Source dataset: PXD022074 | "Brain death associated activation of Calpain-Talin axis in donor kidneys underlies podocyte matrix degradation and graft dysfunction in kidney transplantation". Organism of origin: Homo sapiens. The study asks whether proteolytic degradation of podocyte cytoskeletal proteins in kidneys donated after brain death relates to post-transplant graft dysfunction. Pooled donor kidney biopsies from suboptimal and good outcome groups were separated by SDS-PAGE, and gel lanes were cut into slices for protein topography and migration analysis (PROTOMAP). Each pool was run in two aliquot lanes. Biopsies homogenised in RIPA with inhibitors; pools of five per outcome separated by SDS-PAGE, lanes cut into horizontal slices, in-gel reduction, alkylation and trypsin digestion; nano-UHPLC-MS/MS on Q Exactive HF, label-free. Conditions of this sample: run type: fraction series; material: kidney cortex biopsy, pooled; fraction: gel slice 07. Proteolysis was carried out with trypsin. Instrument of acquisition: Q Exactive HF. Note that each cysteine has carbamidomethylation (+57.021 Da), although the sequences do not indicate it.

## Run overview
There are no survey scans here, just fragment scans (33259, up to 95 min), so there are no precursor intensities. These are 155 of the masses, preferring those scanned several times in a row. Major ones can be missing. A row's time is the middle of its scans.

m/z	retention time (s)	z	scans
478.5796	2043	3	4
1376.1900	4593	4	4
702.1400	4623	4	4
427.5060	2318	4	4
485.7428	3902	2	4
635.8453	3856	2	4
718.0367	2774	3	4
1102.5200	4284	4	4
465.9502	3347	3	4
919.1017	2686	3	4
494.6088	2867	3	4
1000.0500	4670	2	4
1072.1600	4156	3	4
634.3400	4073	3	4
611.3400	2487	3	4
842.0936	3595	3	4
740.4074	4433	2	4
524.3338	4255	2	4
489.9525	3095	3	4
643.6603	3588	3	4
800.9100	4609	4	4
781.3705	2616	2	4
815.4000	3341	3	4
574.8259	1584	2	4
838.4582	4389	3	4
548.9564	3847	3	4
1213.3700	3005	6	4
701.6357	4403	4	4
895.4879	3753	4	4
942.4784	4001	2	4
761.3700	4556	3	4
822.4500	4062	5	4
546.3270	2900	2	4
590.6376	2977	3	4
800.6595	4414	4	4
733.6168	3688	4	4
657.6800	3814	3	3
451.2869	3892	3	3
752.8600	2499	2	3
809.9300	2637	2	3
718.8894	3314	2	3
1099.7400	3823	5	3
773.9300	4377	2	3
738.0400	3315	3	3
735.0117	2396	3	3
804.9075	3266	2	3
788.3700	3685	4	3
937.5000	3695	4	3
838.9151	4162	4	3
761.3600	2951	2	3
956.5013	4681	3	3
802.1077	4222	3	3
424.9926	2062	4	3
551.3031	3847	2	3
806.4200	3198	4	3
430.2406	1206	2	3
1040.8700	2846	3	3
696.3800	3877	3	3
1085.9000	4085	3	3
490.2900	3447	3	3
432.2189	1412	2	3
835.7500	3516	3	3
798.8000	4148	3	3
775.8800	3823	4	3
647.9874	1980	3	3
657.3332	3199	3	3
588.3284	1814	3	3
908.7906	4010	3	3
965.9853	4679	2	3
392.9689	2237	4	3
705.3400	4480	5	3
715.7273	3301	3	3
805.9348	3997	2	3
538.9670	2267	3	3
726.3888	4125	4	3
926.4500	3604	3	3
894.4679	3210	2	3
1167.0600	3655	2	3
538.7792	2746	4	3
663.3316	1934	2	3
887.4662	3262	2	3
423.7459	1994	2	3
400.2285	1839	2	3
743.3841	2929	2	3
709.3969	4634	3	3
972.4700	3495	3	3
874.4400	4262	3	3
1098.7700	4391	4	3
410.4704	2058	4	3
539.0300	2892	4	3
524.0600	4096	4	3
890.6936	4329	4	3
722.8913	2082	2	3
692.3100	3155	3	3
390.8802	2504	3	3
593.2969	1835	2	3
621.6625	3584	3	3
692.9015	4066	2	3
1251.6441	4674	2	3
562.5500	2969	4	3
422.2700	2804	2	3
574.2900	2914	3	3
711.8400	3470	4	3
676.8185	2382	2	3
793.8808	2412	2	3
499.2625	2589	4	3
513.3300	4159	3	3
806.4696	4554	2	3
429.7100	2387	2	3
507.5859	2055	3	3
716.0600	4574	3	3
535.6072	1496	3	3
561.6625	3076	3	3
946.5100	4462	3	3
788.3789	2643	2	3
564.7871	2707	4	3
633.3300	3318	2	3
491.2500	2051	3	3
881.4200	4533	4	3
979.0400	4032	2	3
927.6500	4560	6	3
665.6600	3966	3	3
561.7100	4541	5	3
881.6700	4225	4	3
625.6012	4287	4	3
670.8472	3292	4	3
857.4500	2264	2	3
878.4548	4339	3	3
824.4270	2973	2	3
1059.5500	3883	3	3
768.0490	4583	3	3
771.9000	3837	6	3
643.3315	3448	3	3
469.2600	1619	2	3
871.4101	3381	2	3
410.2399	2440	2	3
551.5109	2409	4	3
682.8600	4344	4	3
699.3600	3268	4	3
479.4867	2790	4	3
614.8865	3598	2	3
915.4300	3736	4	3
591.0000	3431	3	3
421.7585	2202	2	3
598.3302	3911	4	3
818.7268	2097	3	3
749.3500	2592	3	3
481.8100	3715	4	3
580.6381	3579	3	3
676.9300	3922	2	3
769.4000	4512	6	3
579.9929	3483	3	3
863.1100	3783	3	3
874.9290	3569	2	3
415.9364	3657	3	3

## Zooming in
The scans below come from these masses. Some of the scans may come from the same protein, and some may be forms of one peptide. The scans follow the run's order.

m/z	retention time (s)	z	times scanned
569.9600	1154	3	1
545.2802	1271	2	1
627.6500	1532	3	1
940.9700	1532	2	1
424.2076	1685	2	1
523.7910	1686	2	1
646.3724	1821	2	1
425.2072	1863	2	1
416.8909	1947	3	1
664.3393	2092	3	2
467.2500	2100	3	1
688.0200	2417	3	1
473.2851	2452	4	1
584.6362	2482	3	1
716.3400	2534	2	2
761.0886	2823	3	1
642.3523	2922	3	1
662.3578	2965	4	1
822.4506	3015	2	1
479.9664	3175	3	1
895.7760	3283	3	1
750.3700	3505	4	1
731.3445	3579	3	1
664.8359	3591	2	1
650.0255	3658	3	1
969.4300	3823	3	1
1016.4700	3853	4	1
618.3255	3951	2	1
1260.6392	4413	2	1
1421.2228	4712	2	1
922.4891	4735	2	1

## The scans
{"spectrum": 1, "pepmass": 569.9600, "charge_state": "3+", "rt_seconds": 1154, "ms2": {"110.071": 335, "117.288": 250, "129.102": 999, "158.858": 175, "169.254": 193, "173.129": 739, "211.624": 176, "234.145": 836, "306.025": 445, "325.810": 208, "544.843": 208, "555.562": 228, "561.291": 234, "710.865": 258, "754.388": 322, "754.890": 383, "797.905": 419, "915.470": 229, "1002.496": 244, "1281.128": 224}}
Sequence: no reliable match

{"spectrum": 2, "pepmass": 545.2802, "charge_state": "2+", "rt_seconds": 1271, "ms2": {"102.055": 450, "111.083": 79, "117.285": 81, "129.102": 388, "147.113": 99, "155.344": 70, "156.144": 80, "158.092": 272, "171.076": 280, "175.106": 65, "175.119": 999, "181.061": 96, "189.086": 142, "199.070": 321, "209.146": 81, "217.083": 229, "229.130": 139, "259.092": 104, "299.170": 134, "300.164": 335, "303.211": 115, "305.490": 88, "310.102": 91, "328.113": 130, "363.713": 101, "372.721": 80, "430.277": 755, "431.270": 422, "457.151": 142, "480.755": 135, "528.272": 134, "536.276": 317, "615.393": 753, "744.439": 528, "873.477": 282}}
Sequence: ESEEALQKR
Match confidence: high
Other possibilities: n/a
Matched peaks: a1 102.06 | y1-NH3 158.09 | y1 175.12 | a2 189.09 | b2-H2O 199.07 | b2 217.08 | internal EE 259.09 | y2 303.21 | b3-H2O 328.11 | y6-H2O^2 363.71 | y6^2 372.72 | y3 431.27 | b4-H2O 457.15 | y8^2 480.76 | parent-H2O^2 536.28 | y5 615.39 | y6 744.44 | y7 873.48

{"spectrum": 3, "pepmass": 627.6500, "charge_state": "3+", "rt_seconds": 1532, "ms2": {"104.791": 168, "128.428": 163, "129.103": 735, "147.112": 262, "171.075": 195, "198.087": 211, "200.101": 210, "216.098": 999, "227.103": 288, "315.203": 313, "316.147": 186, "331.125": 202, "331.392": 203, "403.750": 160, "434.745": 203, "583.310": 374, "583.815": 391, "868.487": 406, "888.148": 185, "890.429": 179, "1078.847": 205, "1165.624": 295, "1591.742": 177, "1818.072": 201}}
Sequence: NTDVAQSPEAPKQEAPAK
Match confidence: fairly high
Other possibilities: n/a
Matched peaks: y1-H2O 129.10 | y1 147.11 | b2-H2O 198.09 | internal AQ 200.10 | b2 216.10 | internal PE 227.10 | y3 315.20 | b3 331.13 | y8^2 434.75 | y11^2 583.31 | y11^2 M+1 583.82 | y8 868.49 | y11 1165.62

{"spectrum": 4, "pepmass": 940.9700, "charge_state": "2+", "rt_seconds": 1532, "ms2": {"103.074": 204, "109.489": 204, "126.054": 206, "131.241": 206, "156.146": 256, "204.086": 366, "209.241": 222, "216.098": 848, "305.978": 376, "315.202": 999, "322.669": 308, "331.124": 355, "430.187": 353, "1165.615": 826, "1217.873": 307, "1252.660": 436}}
The same neutral mass as scan 3, at another charge and at about the same time. The peaks in common include scan 3's b2, b3, y3 and y11.
Sequence: NTDVAQSPEAPKQEAPAK
Match confidence: fairly high
Other possibilities: n/a
Matched peaks: b2 216.10 | y3 315.20 | b3 331.12 | b4 430.19 | y11 1165.62 | y12 1252.66

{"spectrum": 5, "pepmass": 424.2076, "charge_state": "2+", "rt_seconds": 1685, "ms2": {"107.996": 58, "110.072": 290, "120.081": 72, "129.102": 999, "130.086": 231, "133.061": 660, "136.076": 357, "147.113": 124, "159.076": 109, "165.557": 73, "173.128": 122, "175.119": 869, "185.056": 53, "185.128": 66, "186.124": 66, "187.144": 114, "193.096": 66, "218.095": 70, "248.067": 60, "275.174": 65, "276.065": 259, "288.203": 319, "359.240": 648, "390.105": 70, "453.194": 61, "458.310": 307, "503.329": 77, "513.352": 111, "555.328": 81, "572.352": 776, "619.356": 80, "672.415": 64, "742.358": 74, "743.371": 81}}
Sequence: DCNVAIR
Match confidence: high
Other possibilities: n/a
Matched peaks: y1 175.12 | internal AI 185.13 | a2 248.07 | b2 276.07 | y2 288.20 | y3 359.24 | b3 390.11 | y4 458.31 | y5-NH3 555.33 | y5 572.35

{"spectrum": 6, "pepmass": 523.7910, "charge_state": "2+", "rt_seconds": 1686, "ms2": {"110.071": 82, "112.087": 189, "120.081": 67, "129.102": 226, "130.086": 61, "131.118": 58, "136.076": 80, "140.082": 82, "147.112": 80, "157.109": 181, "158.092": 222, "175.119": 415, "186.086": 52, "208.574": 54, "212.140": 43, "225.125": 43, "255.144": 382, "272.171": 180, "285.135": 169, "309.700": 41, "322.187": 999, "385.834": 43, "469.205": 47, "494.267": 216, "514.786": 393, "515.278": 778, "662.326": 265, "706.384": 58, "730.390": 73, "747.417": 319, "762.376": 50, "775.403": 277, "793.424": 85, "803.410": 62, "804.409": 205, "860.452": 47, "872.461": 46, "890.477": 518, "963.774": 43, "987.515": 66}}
Sequence: RPSTYGIPR
Match confidence: high
Other possibilities: n/a
Matched peaks: R-NH3 immonium 112.09 | Y immonium 136.08 | y1-H2O 157.11 | y1-NH3 158.09 | y1 175.12 | y2-NH3 255.14 | y2 272.17 | parent-H2O^2 514.79 | parent-NH3^2 515.28 | b6 662.33 | y6 706.38 | a7 747.42 | b7 775.40 | y7 793.42 | b8 872.46 | y8 890.48

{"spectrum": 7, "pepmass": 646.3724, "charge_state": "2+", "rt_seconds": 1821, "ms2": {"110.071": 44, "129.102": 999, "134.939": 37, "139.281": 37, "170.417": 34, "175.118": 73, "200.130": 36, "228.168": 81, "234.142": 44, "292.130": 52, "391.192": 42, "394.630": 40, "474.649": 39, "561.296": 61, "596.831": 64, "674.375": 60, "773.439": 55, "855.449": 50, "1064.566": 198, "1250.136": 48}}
Sequence: VKYQVINNVSK
Match confidence: high
Other possibilities: n/a
Matched peaks: y1-H2O 129.10 | b2 228.17 | y2 234.14 | internal YQV 391.19 | y5 561.30 | y10^2 596.83 | y6 674.38 | y7 773.44 | y9 1064.57

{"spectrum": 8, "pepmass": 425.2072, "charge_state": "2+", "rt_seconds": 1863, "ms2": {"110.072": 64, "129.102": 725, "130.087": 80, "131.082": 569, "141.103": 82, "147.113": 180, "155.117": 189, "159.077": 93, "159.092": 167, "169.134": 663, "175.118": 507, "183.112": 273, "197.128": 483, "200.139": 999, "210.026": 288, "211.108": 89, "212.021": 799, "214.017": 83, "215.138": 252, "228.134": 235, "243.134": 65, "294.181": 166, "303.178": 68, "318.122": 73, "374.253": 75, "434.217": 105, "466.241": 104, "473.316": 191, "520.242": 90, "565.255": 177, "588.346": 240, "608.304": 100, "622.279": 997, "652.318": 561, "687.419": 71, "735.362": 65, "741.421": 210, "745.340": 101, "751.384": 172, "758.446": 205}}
Sequence: NLGMVCR
Match confidence: high
Other possibilities: n/a
Matched peaks: y1 175.12 | a2 200.14 | b2-NH3 211.11 | b2 228.13 | y2-NH3 318.12 | y3 434.22 | y4 565.26 | y5 622.28 | y6 735.36
Likely co-fragmented peptide: SANIEAVDVAKR, charge 3, m/z 424.90; its peaks: b2 159.08 | y3 374.25 | y4 473.32 | y5 588.35 | y7 758.45

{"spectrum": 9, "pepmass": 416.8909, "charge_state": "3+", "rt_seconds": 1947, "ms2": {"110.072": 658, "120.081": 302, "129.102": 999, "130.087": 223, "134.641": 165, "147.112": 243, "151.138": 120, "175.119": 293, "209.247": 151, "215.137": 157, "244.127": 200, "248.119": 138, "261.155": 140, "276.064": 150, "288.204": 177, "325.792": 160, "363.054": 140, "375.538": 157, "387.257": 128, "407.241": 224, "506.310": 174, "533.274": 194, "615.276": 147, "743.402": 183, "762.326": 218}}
Sequence: not identified

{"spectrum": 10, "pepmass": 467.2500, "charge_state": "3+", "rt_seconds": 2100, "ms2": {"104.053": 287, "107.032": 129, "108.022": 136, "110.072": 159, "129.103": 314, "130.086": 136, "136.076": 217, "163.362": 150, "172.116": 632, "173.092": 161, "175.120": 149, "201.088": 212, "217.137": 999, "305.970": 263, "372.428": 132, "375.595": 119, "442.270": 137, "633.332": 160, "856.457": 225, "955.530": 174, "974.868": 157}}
Sequence: not identified

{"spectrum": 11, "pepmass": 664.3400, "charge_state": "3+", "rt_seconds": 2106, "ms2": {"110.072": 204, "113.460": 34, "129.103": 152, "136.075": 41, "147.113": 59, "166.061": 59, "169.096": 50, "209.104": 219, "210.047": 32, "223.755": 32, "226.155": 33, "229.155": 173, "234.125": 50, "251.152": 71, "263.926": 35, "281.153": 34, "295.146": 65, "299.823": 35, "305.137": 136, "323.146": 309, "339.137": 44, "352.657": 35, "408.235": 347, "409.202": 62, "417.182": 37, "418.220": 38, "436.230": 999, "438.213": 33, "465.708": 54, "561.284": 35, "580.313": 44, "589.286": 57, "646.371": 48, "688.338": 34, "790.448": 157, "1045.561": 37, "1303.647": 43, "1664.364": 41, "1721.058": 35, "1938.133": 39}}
Sequence: IHGSGHVEEPASPLAAYQK
Match confidence: fairly high
Other possibilities: n/a
Matched peaks: H immonium 110.07 | y1-H2O 129.10 | Y immonium 136.08 | y1 147.11 | b2 251.15 | b6^2 295.15 | b8^2 409.20 | y5 580.31 | b6 589.29 | y7 790.45 | y10 1045.56 | y12 1303.65

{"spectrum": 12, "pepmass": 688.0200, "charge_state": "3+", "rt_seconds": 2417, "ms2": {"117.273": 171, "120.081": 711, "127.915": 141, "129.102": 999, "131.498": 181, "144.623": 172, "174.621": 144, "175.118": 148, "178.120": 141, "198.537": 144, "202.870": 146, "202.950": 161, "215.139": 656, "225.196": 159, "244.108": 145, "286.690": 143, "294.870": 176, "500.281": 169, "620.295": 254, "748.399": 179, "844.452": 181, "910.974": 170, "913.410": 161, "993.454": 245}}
Sequence: not identified

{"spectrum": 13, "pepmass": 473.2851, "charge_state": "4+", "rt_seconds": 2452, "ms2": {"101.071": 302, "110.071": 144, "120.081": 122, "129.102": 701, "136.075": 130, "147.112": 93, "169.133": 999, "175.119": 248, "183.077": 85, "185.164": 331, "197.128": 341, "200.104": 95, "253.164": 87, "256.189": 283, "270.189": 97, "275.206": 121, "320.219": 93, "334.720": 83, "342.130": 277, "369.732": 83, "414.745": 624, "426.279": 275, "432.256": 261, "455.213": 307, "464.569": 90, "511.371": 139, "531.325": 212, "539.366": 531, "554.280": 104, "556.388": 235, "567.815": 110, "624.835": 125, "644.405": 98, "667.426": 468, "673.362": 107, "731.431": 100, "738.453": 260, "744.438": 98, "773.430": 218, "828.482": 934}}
Sequence: IRVGLQAQPVPDEIVKK
Match confidence: high
Other possibilities: n/a
Matched peaks: Q immonium 101.07 | y1-H2O 129.10 | y1 147.11 | b2-NH3 253.16 | b2 270.19 | y2 275.21 | internal PDE 342.13 | b7^2 369.73 | y7^2 414.75 | b4 426.28 | internal PDEI 455.21 | a5 511.37 | b5 539.37 | internal PDEIV 554.28 | b6 667.43 | y6 731.43 | b7 738.45 | y7 828.48
Likely co-fragmented peptide: RLQTSSVLVSGLR, charge 3, m/z 472.62; its peaks: y1 175.12 | y4 432.26 | y5 531.33 | y6 644.41 | b6 673.36

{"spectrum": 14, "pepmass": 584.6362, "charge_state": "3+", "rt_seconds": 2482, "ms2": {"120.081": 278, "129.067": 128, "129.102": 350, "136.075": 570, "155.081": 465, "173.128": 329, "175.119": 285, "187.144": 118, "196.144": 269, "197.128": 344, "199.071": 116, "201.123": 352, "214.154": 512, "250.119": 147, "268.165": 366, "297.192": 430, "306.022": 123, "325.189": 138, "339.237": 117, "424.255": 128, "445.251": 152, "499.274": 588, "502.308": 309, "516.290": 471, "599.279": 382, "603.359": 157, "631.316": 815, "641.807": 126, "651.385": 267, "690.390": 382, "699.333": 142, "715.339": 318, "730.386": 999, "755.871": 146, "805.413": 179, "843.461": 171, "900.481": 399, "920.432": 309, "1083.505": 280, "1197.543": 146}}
Sequence: QILSLNYDDSTAAGRK
Match confidence: high
Other possibilities: n/a
Matched peaks: y1-H2O 129.10 | Y immonium 136.08 | a2 214.15 | b4-H2O 424.26 | y5 502.31 | y11^2 599.28 | y6 603.36 | b6-H2O 651.39 | y7 690.39 | y13^2 699.33 | y14^2 755.87 | y8 805.41 | y9 920.43 | y10 1083.51 | y11 1197.54

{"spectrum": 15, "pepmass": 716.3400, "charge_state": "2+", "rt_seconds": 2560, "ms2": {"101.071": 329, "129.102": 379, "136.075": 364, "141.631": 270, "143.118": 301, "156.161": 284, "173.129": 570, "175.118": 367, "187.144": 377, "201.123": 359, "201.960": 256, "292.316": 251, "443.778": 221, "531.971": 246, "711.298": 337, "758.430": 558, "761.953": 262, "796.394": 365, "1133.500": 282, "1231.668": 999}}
Sequence: no peptide assigned

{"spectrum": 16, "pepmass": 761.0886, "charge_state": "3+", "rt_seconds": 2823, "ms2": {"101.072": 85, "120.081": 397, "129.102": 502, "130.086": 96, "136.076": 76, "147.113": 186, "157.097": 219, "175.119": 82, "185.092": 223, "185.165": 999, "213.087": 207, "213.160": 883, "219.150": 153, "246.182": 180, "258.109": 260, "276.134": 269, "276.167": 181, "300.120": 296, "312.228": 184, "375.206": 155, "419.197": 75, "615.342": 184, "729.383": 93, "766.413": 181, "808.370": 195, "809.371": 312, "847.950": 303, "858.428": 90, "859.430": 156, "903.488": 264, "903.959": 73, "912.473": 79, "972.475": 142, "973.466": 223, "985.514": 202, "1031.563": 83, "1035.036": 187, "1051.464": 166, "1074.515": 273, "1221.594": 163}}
Sequence: IVVFQYSDGKLQTVAEKEVK
Match confidence: fairly high
Other possibilities: n/a
Matched peaks: Q immonium 101.07 | F immonium 120.08 | y1-H2O 129.10 | y1-NH3 130.09 | Y immonium 136.08 | y1 147.11 | a2 185.17 | b2 213.16 | y2 246.18 | internal FQ 276.13 | b3 312.23 | y5-NH3 615.34 | y14^2 766.41 | y15^2 847.95 | y17^2 985.51 | y9 1031.56 | y18^2 1035.04
Likely co-fragmented peptide: SPDFTNENPLETR, charge 2, m/z 760.36; its peaks: y1 175.12 | b2 185.09 | y2 276.17 | b3 300.12 | y6 729.38 | y7 858.43 | y8 972.48

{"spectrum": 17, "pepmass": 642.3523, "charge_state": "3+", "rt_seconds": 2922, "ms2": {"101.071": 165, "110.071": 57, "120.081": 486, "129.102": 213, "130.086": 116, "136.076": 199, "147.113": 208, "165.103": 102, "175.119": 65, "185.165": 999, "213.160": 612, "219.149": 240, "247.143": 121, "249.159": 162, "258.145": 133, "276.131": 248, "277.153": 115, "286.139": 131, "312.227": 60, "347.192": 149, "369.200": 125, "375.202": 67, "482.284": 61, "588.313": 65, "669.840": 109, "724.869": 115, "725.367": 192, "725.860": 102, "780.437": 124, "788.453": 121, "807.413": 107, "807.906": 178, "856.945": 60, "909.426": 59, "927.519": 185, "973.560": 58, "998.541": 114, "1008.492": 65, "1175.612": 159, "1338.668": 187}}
Compared with scan 16, the neutral mass is about 356.21 Da lighter. Shared peaks include that scan's b2, b3 and y1. Shifted by that mass, divided by the ion's charge: scan 16's y14^2 to 588.31 (y11^2 here), y15^2 to 669.84 (y12^2 here), y17^2 to 807.41 (y14^2 here), y18^2 to 856.95 (y15^2 here).
Sequence: IVVFQYSDGKLQTVAEK
Match confidence: high
Other possibilities: n/a
Matched peaks: Q immonium 101.07 | F immonium 120.08 | y1-H2O 129.10 | y1-NH3 130.09 | Y immonium 136.08 | y1 147.11 | a2 185.17 | b2 213.16 | internal VF-CO 219.15 | internal VF 247.14 | y2-H2O 258.15 | internal FQ 276.13 | b3 312.23 | y3 347.19 | internal VFQ 375.20 | y11^2 588.31 | y12^2 669.84 | y13-H2O^2 724.87 | y13-NH3^2 725.37 | y7 788.45 | y14^2 807.41 | y15^2 856.95 | y9 973.56 | y11 1175.61 | y12 1338.67

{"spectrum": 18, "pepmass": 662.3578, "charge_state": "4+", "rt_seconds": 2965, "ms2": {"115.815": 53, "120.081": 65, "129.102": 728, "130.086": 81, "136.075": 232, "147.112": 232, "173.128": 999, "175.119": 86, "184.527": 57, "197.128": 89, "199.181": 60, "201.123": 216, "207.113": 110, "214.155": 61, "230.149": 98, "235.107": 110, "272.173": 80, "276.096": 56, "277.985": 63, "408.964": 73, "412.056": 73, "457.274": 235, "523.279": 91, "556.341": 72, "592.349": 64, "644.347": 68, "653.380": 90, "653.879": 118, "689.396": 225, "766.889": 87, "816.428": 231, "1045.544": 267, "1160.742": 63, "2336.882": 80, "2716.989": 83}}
Sequence: SLEETSKLIIEETKPCVPVSMKK
Match confidence: fairly high
Other possibilities: n/a
Matched peaks: y1-H2O 129.10 | y1-NH3 130.09 | y1 147.11 | a2 173.13 | internal VP 197.13 | b2 201.12 | internal TK 230.15 | y9^2 523.28 | y5 592.35 | y6 689.40 | y13^2 766.89 | y9 1045.54

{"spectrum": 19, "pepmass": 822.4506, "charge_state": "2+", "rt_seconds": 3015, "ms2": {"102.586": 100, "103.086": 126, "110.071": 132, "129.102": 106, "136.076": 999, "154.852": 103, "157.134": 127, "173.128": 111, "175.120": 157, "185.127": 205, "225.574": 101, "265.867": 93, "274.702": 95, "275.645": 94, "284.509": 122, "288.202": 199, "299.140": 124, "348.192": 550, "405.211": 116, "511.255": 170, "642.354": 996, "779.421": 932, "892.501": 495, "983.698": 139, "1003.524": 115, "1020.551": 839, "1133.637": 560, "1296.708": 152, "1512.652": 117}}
Sequence: ALYYLQIHPQELR
Match confidence: high
Other possibilities: n/a
Matched peaks: H immonium 110.07 | Y immonium 136.08 | a2 157.13 | y1 175.12 | b2 185.13 | y2 288.20 | b3 348.19 | internal YLQ 405.21 | b4 511.26 | y5 642.35 | y6 779.42 | y7 892.50 | y8-NH3 1003.52 | y8 1020.55 | y9 1133.64 | y10 1296.71

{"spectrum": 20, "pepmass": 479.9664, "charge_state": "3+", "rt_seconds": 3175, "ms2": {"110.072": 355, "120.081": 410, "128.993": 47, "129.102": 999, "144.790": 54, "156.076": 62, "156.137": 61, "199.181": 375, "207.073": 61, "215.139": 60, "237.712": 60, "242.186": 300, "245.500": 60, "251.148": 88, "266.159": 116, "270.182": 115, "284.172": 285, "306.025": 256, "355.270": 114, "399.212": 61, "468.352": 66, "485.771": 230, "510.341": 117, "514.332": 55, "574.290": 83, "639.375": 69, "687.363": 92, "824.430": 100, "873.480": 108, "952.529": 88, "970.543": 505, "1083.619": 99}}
Sequence: ILKLPSFELLHK
Match confidence: high
Other possibilities: n/a
Matched peaks: H immonium 110.07 | F immonium 120.08 | y1-H2O 129.10 | a2 199.18 | internal LK 242.19 | internal LH 251.15 | y2-H2O 266.16 | y2 284.17 | b3 355.27 | b4 468.35 | y8^2 485.77 | y4 510.34 | internal PSFEL 574.29 | y5 639.38 | y7 873.48 | y8-H2O 952.53 | y8 970.54 | y9 1083.62

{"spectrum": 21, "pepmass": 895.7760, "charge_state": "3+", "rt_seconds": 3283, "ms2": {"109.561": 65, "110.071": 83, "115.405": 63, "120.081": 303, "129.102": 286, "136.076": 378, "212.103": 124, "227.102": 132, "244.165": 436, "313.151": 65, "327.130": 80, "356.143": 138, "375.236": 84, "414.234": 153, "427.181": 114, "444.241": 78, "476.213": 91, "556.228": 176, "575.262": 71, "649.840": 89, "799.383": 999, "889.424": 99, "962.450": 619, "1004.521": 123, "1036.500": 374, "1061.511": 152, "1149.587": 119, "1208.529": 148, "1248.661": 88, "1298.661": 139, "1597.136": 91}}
Sequence: LGKDPNTYFIVGTAM(ox)VYPEEAEPK
Match confidence: fairly high
Other possibilities: n/a
Matched peaks: F immonium 120.08 | y1-H2O 129.10 | Y immonium 136.08 | internal PN 212.10 | internal PE 227.10 | y2 244.17 | internal PNT 313.15 | internal DPN 327.13 | internal PEE 356.14 | b4 414.23 | internal PEEA 427.18 | y4 444.24 | internal PNTY 476.21 | y7 799.38 | b8 889.42 | y8 962.45 | b9 1036.50 | y9 1061.51 | b10 1149.59 | y10 1208.53 | b11 1248.66

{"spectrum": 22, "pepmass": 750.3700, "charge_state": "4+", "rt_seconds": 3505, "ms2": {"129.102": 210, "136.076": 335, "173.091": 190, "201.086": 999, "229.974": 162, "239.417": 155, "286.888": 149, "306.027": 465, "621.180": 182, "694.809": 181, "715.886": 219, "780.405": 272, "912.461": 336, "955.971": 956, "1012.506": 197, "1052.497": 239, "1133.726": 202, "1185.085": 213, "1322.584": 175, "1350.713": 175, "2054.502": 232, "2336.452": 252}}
Sequence: AELTSQESQISTYEEELAKAREELSR via the M+1 peak
Match confidence: low
Other possibilities: AELTSQESQ(deam)ISTYEEELAKAREELSR (very low); AELTSQ(deam)ESQISTYEEELAKAREELSR (very low)
A deamidated peptide is hard to tell from a heavier isotope of the unmodified one.
Matched peaks, taking the likeliest candidate: Y immonium 136.08 | a2 173.09 | b2 201.09 | y12^2 715.89 | y13^2 780.41 | y15^2 912.46 | y16^2 955.97 | y17^2 1012.51

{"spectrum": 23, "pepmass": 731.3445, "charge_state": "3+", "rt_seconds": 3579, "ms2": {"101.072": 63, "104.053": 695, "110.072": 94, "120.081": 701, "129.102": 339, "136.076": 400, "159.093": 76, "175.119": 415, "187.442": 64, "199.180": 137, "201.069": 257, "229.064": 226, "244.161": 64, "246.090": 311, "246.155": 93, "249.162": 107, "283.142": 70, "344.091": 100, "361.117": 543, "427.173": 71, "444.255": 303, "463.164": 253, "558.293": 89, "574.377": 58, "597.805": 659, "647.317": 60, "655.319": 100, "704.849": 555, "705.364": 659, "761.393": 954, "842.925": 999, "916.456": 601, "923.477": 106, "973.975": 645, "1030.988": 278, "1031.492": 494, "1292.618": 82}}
Sequence: MNDFYIVDRDAFFNPATR
Match confidence: high
Other possibilities: n/a
Matched peaks: M immonium 104.05 | F immonium 120.08 | Y immonium 136.08 | y1 175.12 | b2-NH3 229.06 | b2 246.09 | internal NPA 283.14 | b3-NH3 344.09 | b3 361.12 | y4 444.26 | y5 558.29 | y10^2 597.81 | y11^2 655.32 | y12^2 704.85 | y6 705.36 | y13^2 761.39 | y14^2 842.93 | y15^2 916.46 | y8 923.48 | y16^2 973.98 | y17^2 1030.99 | y17^2 M+1 1031.49 | y11-NH3 1292.62

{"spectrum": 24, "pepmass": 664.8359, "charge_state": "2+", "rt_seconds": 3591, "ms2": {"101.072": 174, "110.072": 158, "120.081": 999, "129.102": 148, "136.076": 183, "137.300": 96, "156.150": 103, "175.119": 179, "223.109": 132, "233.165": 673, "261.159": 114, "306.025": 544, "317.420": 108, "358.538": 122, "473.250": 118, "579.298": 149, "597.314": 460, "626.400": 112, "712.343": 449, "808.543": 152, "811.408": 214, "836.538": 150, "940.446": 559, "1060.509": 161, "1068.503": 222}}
Sequence: FLQEVDFFQR
Match confidence: high
Other possibilities: n/a
Matched peaks: Q immonium 101.07 | F immonium 120.08 | y1 175.12 | a2 233.17 | b2 261.16 | y4-H2O 579.30 | y4 597.31 | y5 712.34 | y6 811.41 | y7 940.45 | y8 1068.50

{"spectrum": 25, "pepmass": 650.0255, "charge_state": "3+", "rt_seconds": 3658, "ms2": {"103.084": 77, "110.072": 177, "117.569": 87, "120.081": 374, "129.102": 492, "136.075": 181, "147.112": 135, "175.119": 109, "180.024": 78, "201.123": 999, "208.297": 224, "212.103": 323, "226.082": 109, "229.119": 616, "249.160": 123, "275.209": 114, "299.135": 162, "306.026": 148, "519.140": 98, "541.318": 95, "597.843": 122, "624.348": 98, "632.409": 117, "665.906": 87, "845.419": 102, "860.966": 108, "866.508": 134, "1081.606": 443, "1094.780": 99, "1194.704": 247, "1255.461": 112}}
Sequence: VENPNSLISQSFMLLKK
Match confidence: fairly high
Other possibilities: n/a
Matched peaks: F immonium 120.08 | y1-H2O 129.10 | y1 147.11 | a2 201.12 | internal NP 212.10 | b2 229.12 | y2 275.21 | internal PNS 299.14 | y9^2 541.32 | y10^2 597.84 | y5 632.41 | y7 866.51 | y9 1081.61 | y10 1194.70

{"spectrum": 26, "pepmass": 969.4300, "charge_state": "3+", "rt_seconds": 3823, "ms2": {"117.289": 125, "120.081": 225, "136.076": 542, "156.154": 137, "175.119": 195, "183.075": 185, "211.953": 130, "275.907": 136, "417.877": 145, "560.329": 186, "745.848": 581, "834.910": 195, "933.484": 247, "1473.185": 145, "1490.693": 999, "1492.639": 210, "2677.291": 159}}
Sequence: EADPSNFANFSAYPSEEDMIEWAKR via the M+2 peak
Match confidence: very low
Other possibilities: EADPSN(deam)FANFSAYPSEEDMIEWAKR via the M+1 peak (very low); EADPSNFAN(deam)FSAYPSEEDMIEWAKR via the M+1 peak (very low)
A deamidated peptide is hard to tell from a heavier isotope of the unmodified one.
Matched peaks, taking the likeliest candidate: F immonium 120.08 | Y immonium 136.08 | y1 175.12 | b2-H2O 183.08 | y4 560.33 | y12^2 745.85 | y12 1490.69

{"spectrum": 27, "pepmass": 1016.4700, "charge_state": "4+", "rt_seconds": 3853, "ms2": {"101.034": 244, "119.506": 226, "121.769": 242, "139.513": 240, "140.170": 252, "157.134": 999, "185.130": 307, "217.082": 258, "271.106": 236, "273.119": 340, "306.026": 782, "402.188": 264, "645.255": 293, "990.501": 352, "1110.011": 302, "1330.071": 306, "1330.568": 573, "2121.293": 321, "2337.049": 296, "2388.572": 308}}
Sequence: not identified

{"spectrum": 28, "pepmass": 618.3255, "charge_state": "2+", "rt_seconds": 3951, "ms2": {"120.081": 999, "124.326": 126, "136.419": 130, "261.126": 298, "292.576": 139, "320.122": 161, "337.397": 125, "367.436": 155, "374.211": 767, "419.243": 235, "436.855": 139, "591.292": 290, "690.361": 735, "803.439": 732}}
Sequence: GDFILVGDLMR
Match confidence: high
Other possibilities: n/a
Matched peaks: F immonium 120.08 | b3 320.12 | y3 419.24 | y5 591.29 | y6 690.36 | y7 803.44

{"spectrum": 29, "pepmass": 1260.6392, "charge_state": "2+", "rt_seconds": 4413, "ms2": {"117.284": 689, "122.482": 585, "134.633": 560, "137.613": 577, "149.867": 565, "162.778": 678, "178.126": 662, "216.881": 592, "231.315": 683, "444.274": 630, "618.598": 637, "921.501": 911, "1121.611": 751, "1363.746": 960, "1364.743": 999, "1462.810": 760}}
Sequence: FWLADCHQVLETVGLATQLYR
Match confidence: low
Other possibilities: n/a
Matched peaks: y8 921.50 | y10 1121.61 | y12 1363.75 | y12 M+1 1364.74 | y13 1462.81

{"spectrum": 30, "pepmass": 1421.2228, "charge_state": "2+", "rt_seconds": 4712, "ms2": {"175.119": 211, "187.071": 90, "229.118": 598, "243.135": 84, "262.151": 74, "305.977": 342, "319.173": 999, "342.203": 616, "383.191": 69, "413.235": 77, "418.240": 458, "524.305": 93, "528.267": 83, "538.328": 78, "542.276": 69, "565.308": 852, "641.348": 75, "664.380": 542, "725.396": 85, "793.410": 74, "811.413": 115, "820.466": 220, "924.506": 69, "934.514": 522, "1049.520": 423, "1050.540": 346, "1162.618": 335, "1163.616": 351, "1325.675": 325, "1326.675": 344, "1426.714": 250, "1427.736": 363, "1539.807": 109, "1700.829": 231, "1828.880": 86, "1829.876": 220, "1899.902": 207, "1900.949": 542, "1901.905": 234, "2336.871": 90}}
Sequence: VELLGETSIAECLTYLDNGVVFVGSR
Match confidence: high
Other possibilities: n/a
Matched peaks: y1 175.12 | internal GE 187.07 | b2 229.12 | internal EL 243.14 | y2 262.15 | y3 319.17 | b3 342.20 | y4 418.24 | y5 565.31 | b6 641.35 | y6 664.38 | b8-H2O 811.41 | y8 820.47 | b9-H2O 924.51 | y9 934.51 | y10 1049.52 | y19^2 1050.54 | y11 1162.62 | y11 M+1 1163.62 | y12 1325.68 | y12 M+1 1326.68 | y13 1426.71 | y14 1539.81 | y16 1828.88 | y17 1899.90

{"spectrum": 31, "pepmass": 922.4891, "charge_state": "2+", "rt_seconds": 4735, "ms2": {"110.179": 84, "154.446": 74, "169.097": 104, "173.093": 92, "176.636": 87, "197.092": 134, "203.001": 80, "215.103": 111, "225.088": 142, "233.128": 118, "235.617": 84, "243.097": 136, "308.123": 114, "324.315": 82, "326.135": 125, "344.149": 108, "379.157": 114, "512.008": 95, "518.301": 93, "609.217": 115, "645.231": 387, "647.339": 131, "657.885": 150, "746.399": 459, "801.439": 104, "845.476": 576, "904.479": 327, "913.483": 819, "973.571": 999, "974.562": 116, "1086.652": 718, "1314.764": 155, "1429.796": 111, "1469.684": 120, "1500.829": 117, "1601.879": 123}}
Sequence: (ac)-EATADDLIKVVEELTR
Match confidence: medium
Other possibilities: n/a
Matched peaks: internal AT 173.09 | a2 215.10 | b2-H2O 225.09 | b2 243.10 | b3-H2O 326.14 | b3 344.15 | y4 518.30 | b6 645.23 | y5 647.34 | y11^2 657.89 | y6 746.40 | y14^2 801.44 | y7 845.48 | parent-H2O^2 913.48 | y8 973.57 | y9 1086.65 | y11 1314.76 | y12 1429.80 | y13 1500.83 | y14 1601.88

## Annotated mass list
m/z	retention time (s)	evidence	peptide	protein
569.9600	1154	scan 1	not assigned	-
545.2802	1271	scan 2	ESEEALQKR	RRBP1
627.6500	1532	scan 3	NTDVAQSPEAPKQEAPAK	RRBP1
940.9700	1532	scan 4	NTDVAQSPEAPKQEAPAK	RRBP1
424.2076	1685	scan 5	DCNVAIR	WASHC5
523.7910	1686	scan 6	RPSTYGIPR	GTF2I
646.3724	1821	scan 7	VKYQVINNVSK	ANO6
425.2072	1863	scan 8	NLGMVCR	WASHC5
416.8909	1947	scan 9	not assigned	-
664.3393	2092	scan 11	IHGSGHVEEPASPLAAYQK	ANK3
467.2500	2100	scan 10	not assigned	-
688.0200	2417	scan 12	not assigned	-
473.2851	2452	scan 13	IRVGLQAQPVPDEIVKK	ANK3
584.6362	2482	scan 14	QILSLNYDDSTAAGRK	WASHC5
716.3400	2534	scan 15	not assigned	-
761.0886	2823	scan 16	IVVFQYSDGKLQTVAEKEVK	DDB1
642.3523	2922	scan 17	IVVFQYSDGKLQTVAEK	DDB1
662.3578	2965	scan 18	SLEETSKLIIEETKPCVPVSMKK	ANK3
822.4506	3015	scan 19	ALYYLQIHPQELR	DDB1
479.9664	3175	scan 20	ILKLPSFELLHK	DDB1
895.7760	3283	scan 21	LGKDPNTYFIVGTAM(ox)VYPEEAEPK	DDB1
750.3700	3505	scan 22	AELTSQESQISTYEEELAKAREELSR via the M+1 peak (only a guess)	EPS15, if the peptide is right
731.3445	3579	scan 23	MNDFYIVDRDAFFNPATR	ANO6
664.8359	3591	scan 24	FLQEVDFFQR	INTS4
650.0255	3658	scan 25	VENPNSLISQSFMLLKK	ANK3
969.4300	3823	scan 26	EADPSNFANFSAYPSEEDMIEWAKR via the M+2 peak (only a guess)	EPS15, if the peptide is right
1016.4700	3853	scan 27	not assigned	-
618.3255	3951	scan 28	GDFILVGDLMR	DDB1
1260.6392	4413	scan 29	FWLADCHQVLETVGLATQLYR (uncertain)	ANK3, if the peptide is right
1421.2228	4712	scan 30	VELLGETSIAECLTYLDNGVVFVGSR	DDB1
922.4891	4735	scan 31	(ac)-EATADDLIKVVEELTR (uncertain)	DDB1, if the peptide is right

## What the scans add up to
- Scans 2, 3 and 4: 2 peptides of Ribosome-binding protein 1 (RRBP1, Q9P2E9). These scans cover residues 609-626 and 875-883 of its 1410 residues.
- Scans 5, 8 and 14: 3 peptides of WASH complex subunit 5 (WASHC5, Q12768). These scans cover residues 368-374, 482-497 and 1059-1065 of its 1159 residues.
- Scans 7 and 23: 2 peptides of Anoctamin-6 (ANO6, Q4KMQ2). These scans cover residues 191-208 and 219-229 of its 910 residues.
- Scans 11, 13, 18 and 25: 4 peptides of Ankyrin-3 (ANK3, Q12955). These scans cover residues 1175-1191, 4124-4140 and 4287-4328 of its 4377 residues. Scan 29 may belong here too.
- Scans 16, 17, 19, 20, 21, 28 and 30: 7 peptides of DNA damage-binding protein 1 (DDB1, Q16531). These scans cover residues 302-327, 515-527, 568-579, 821-844, 848-867 and 918-928 of its 1140 residues. Scan 31 may belong here too.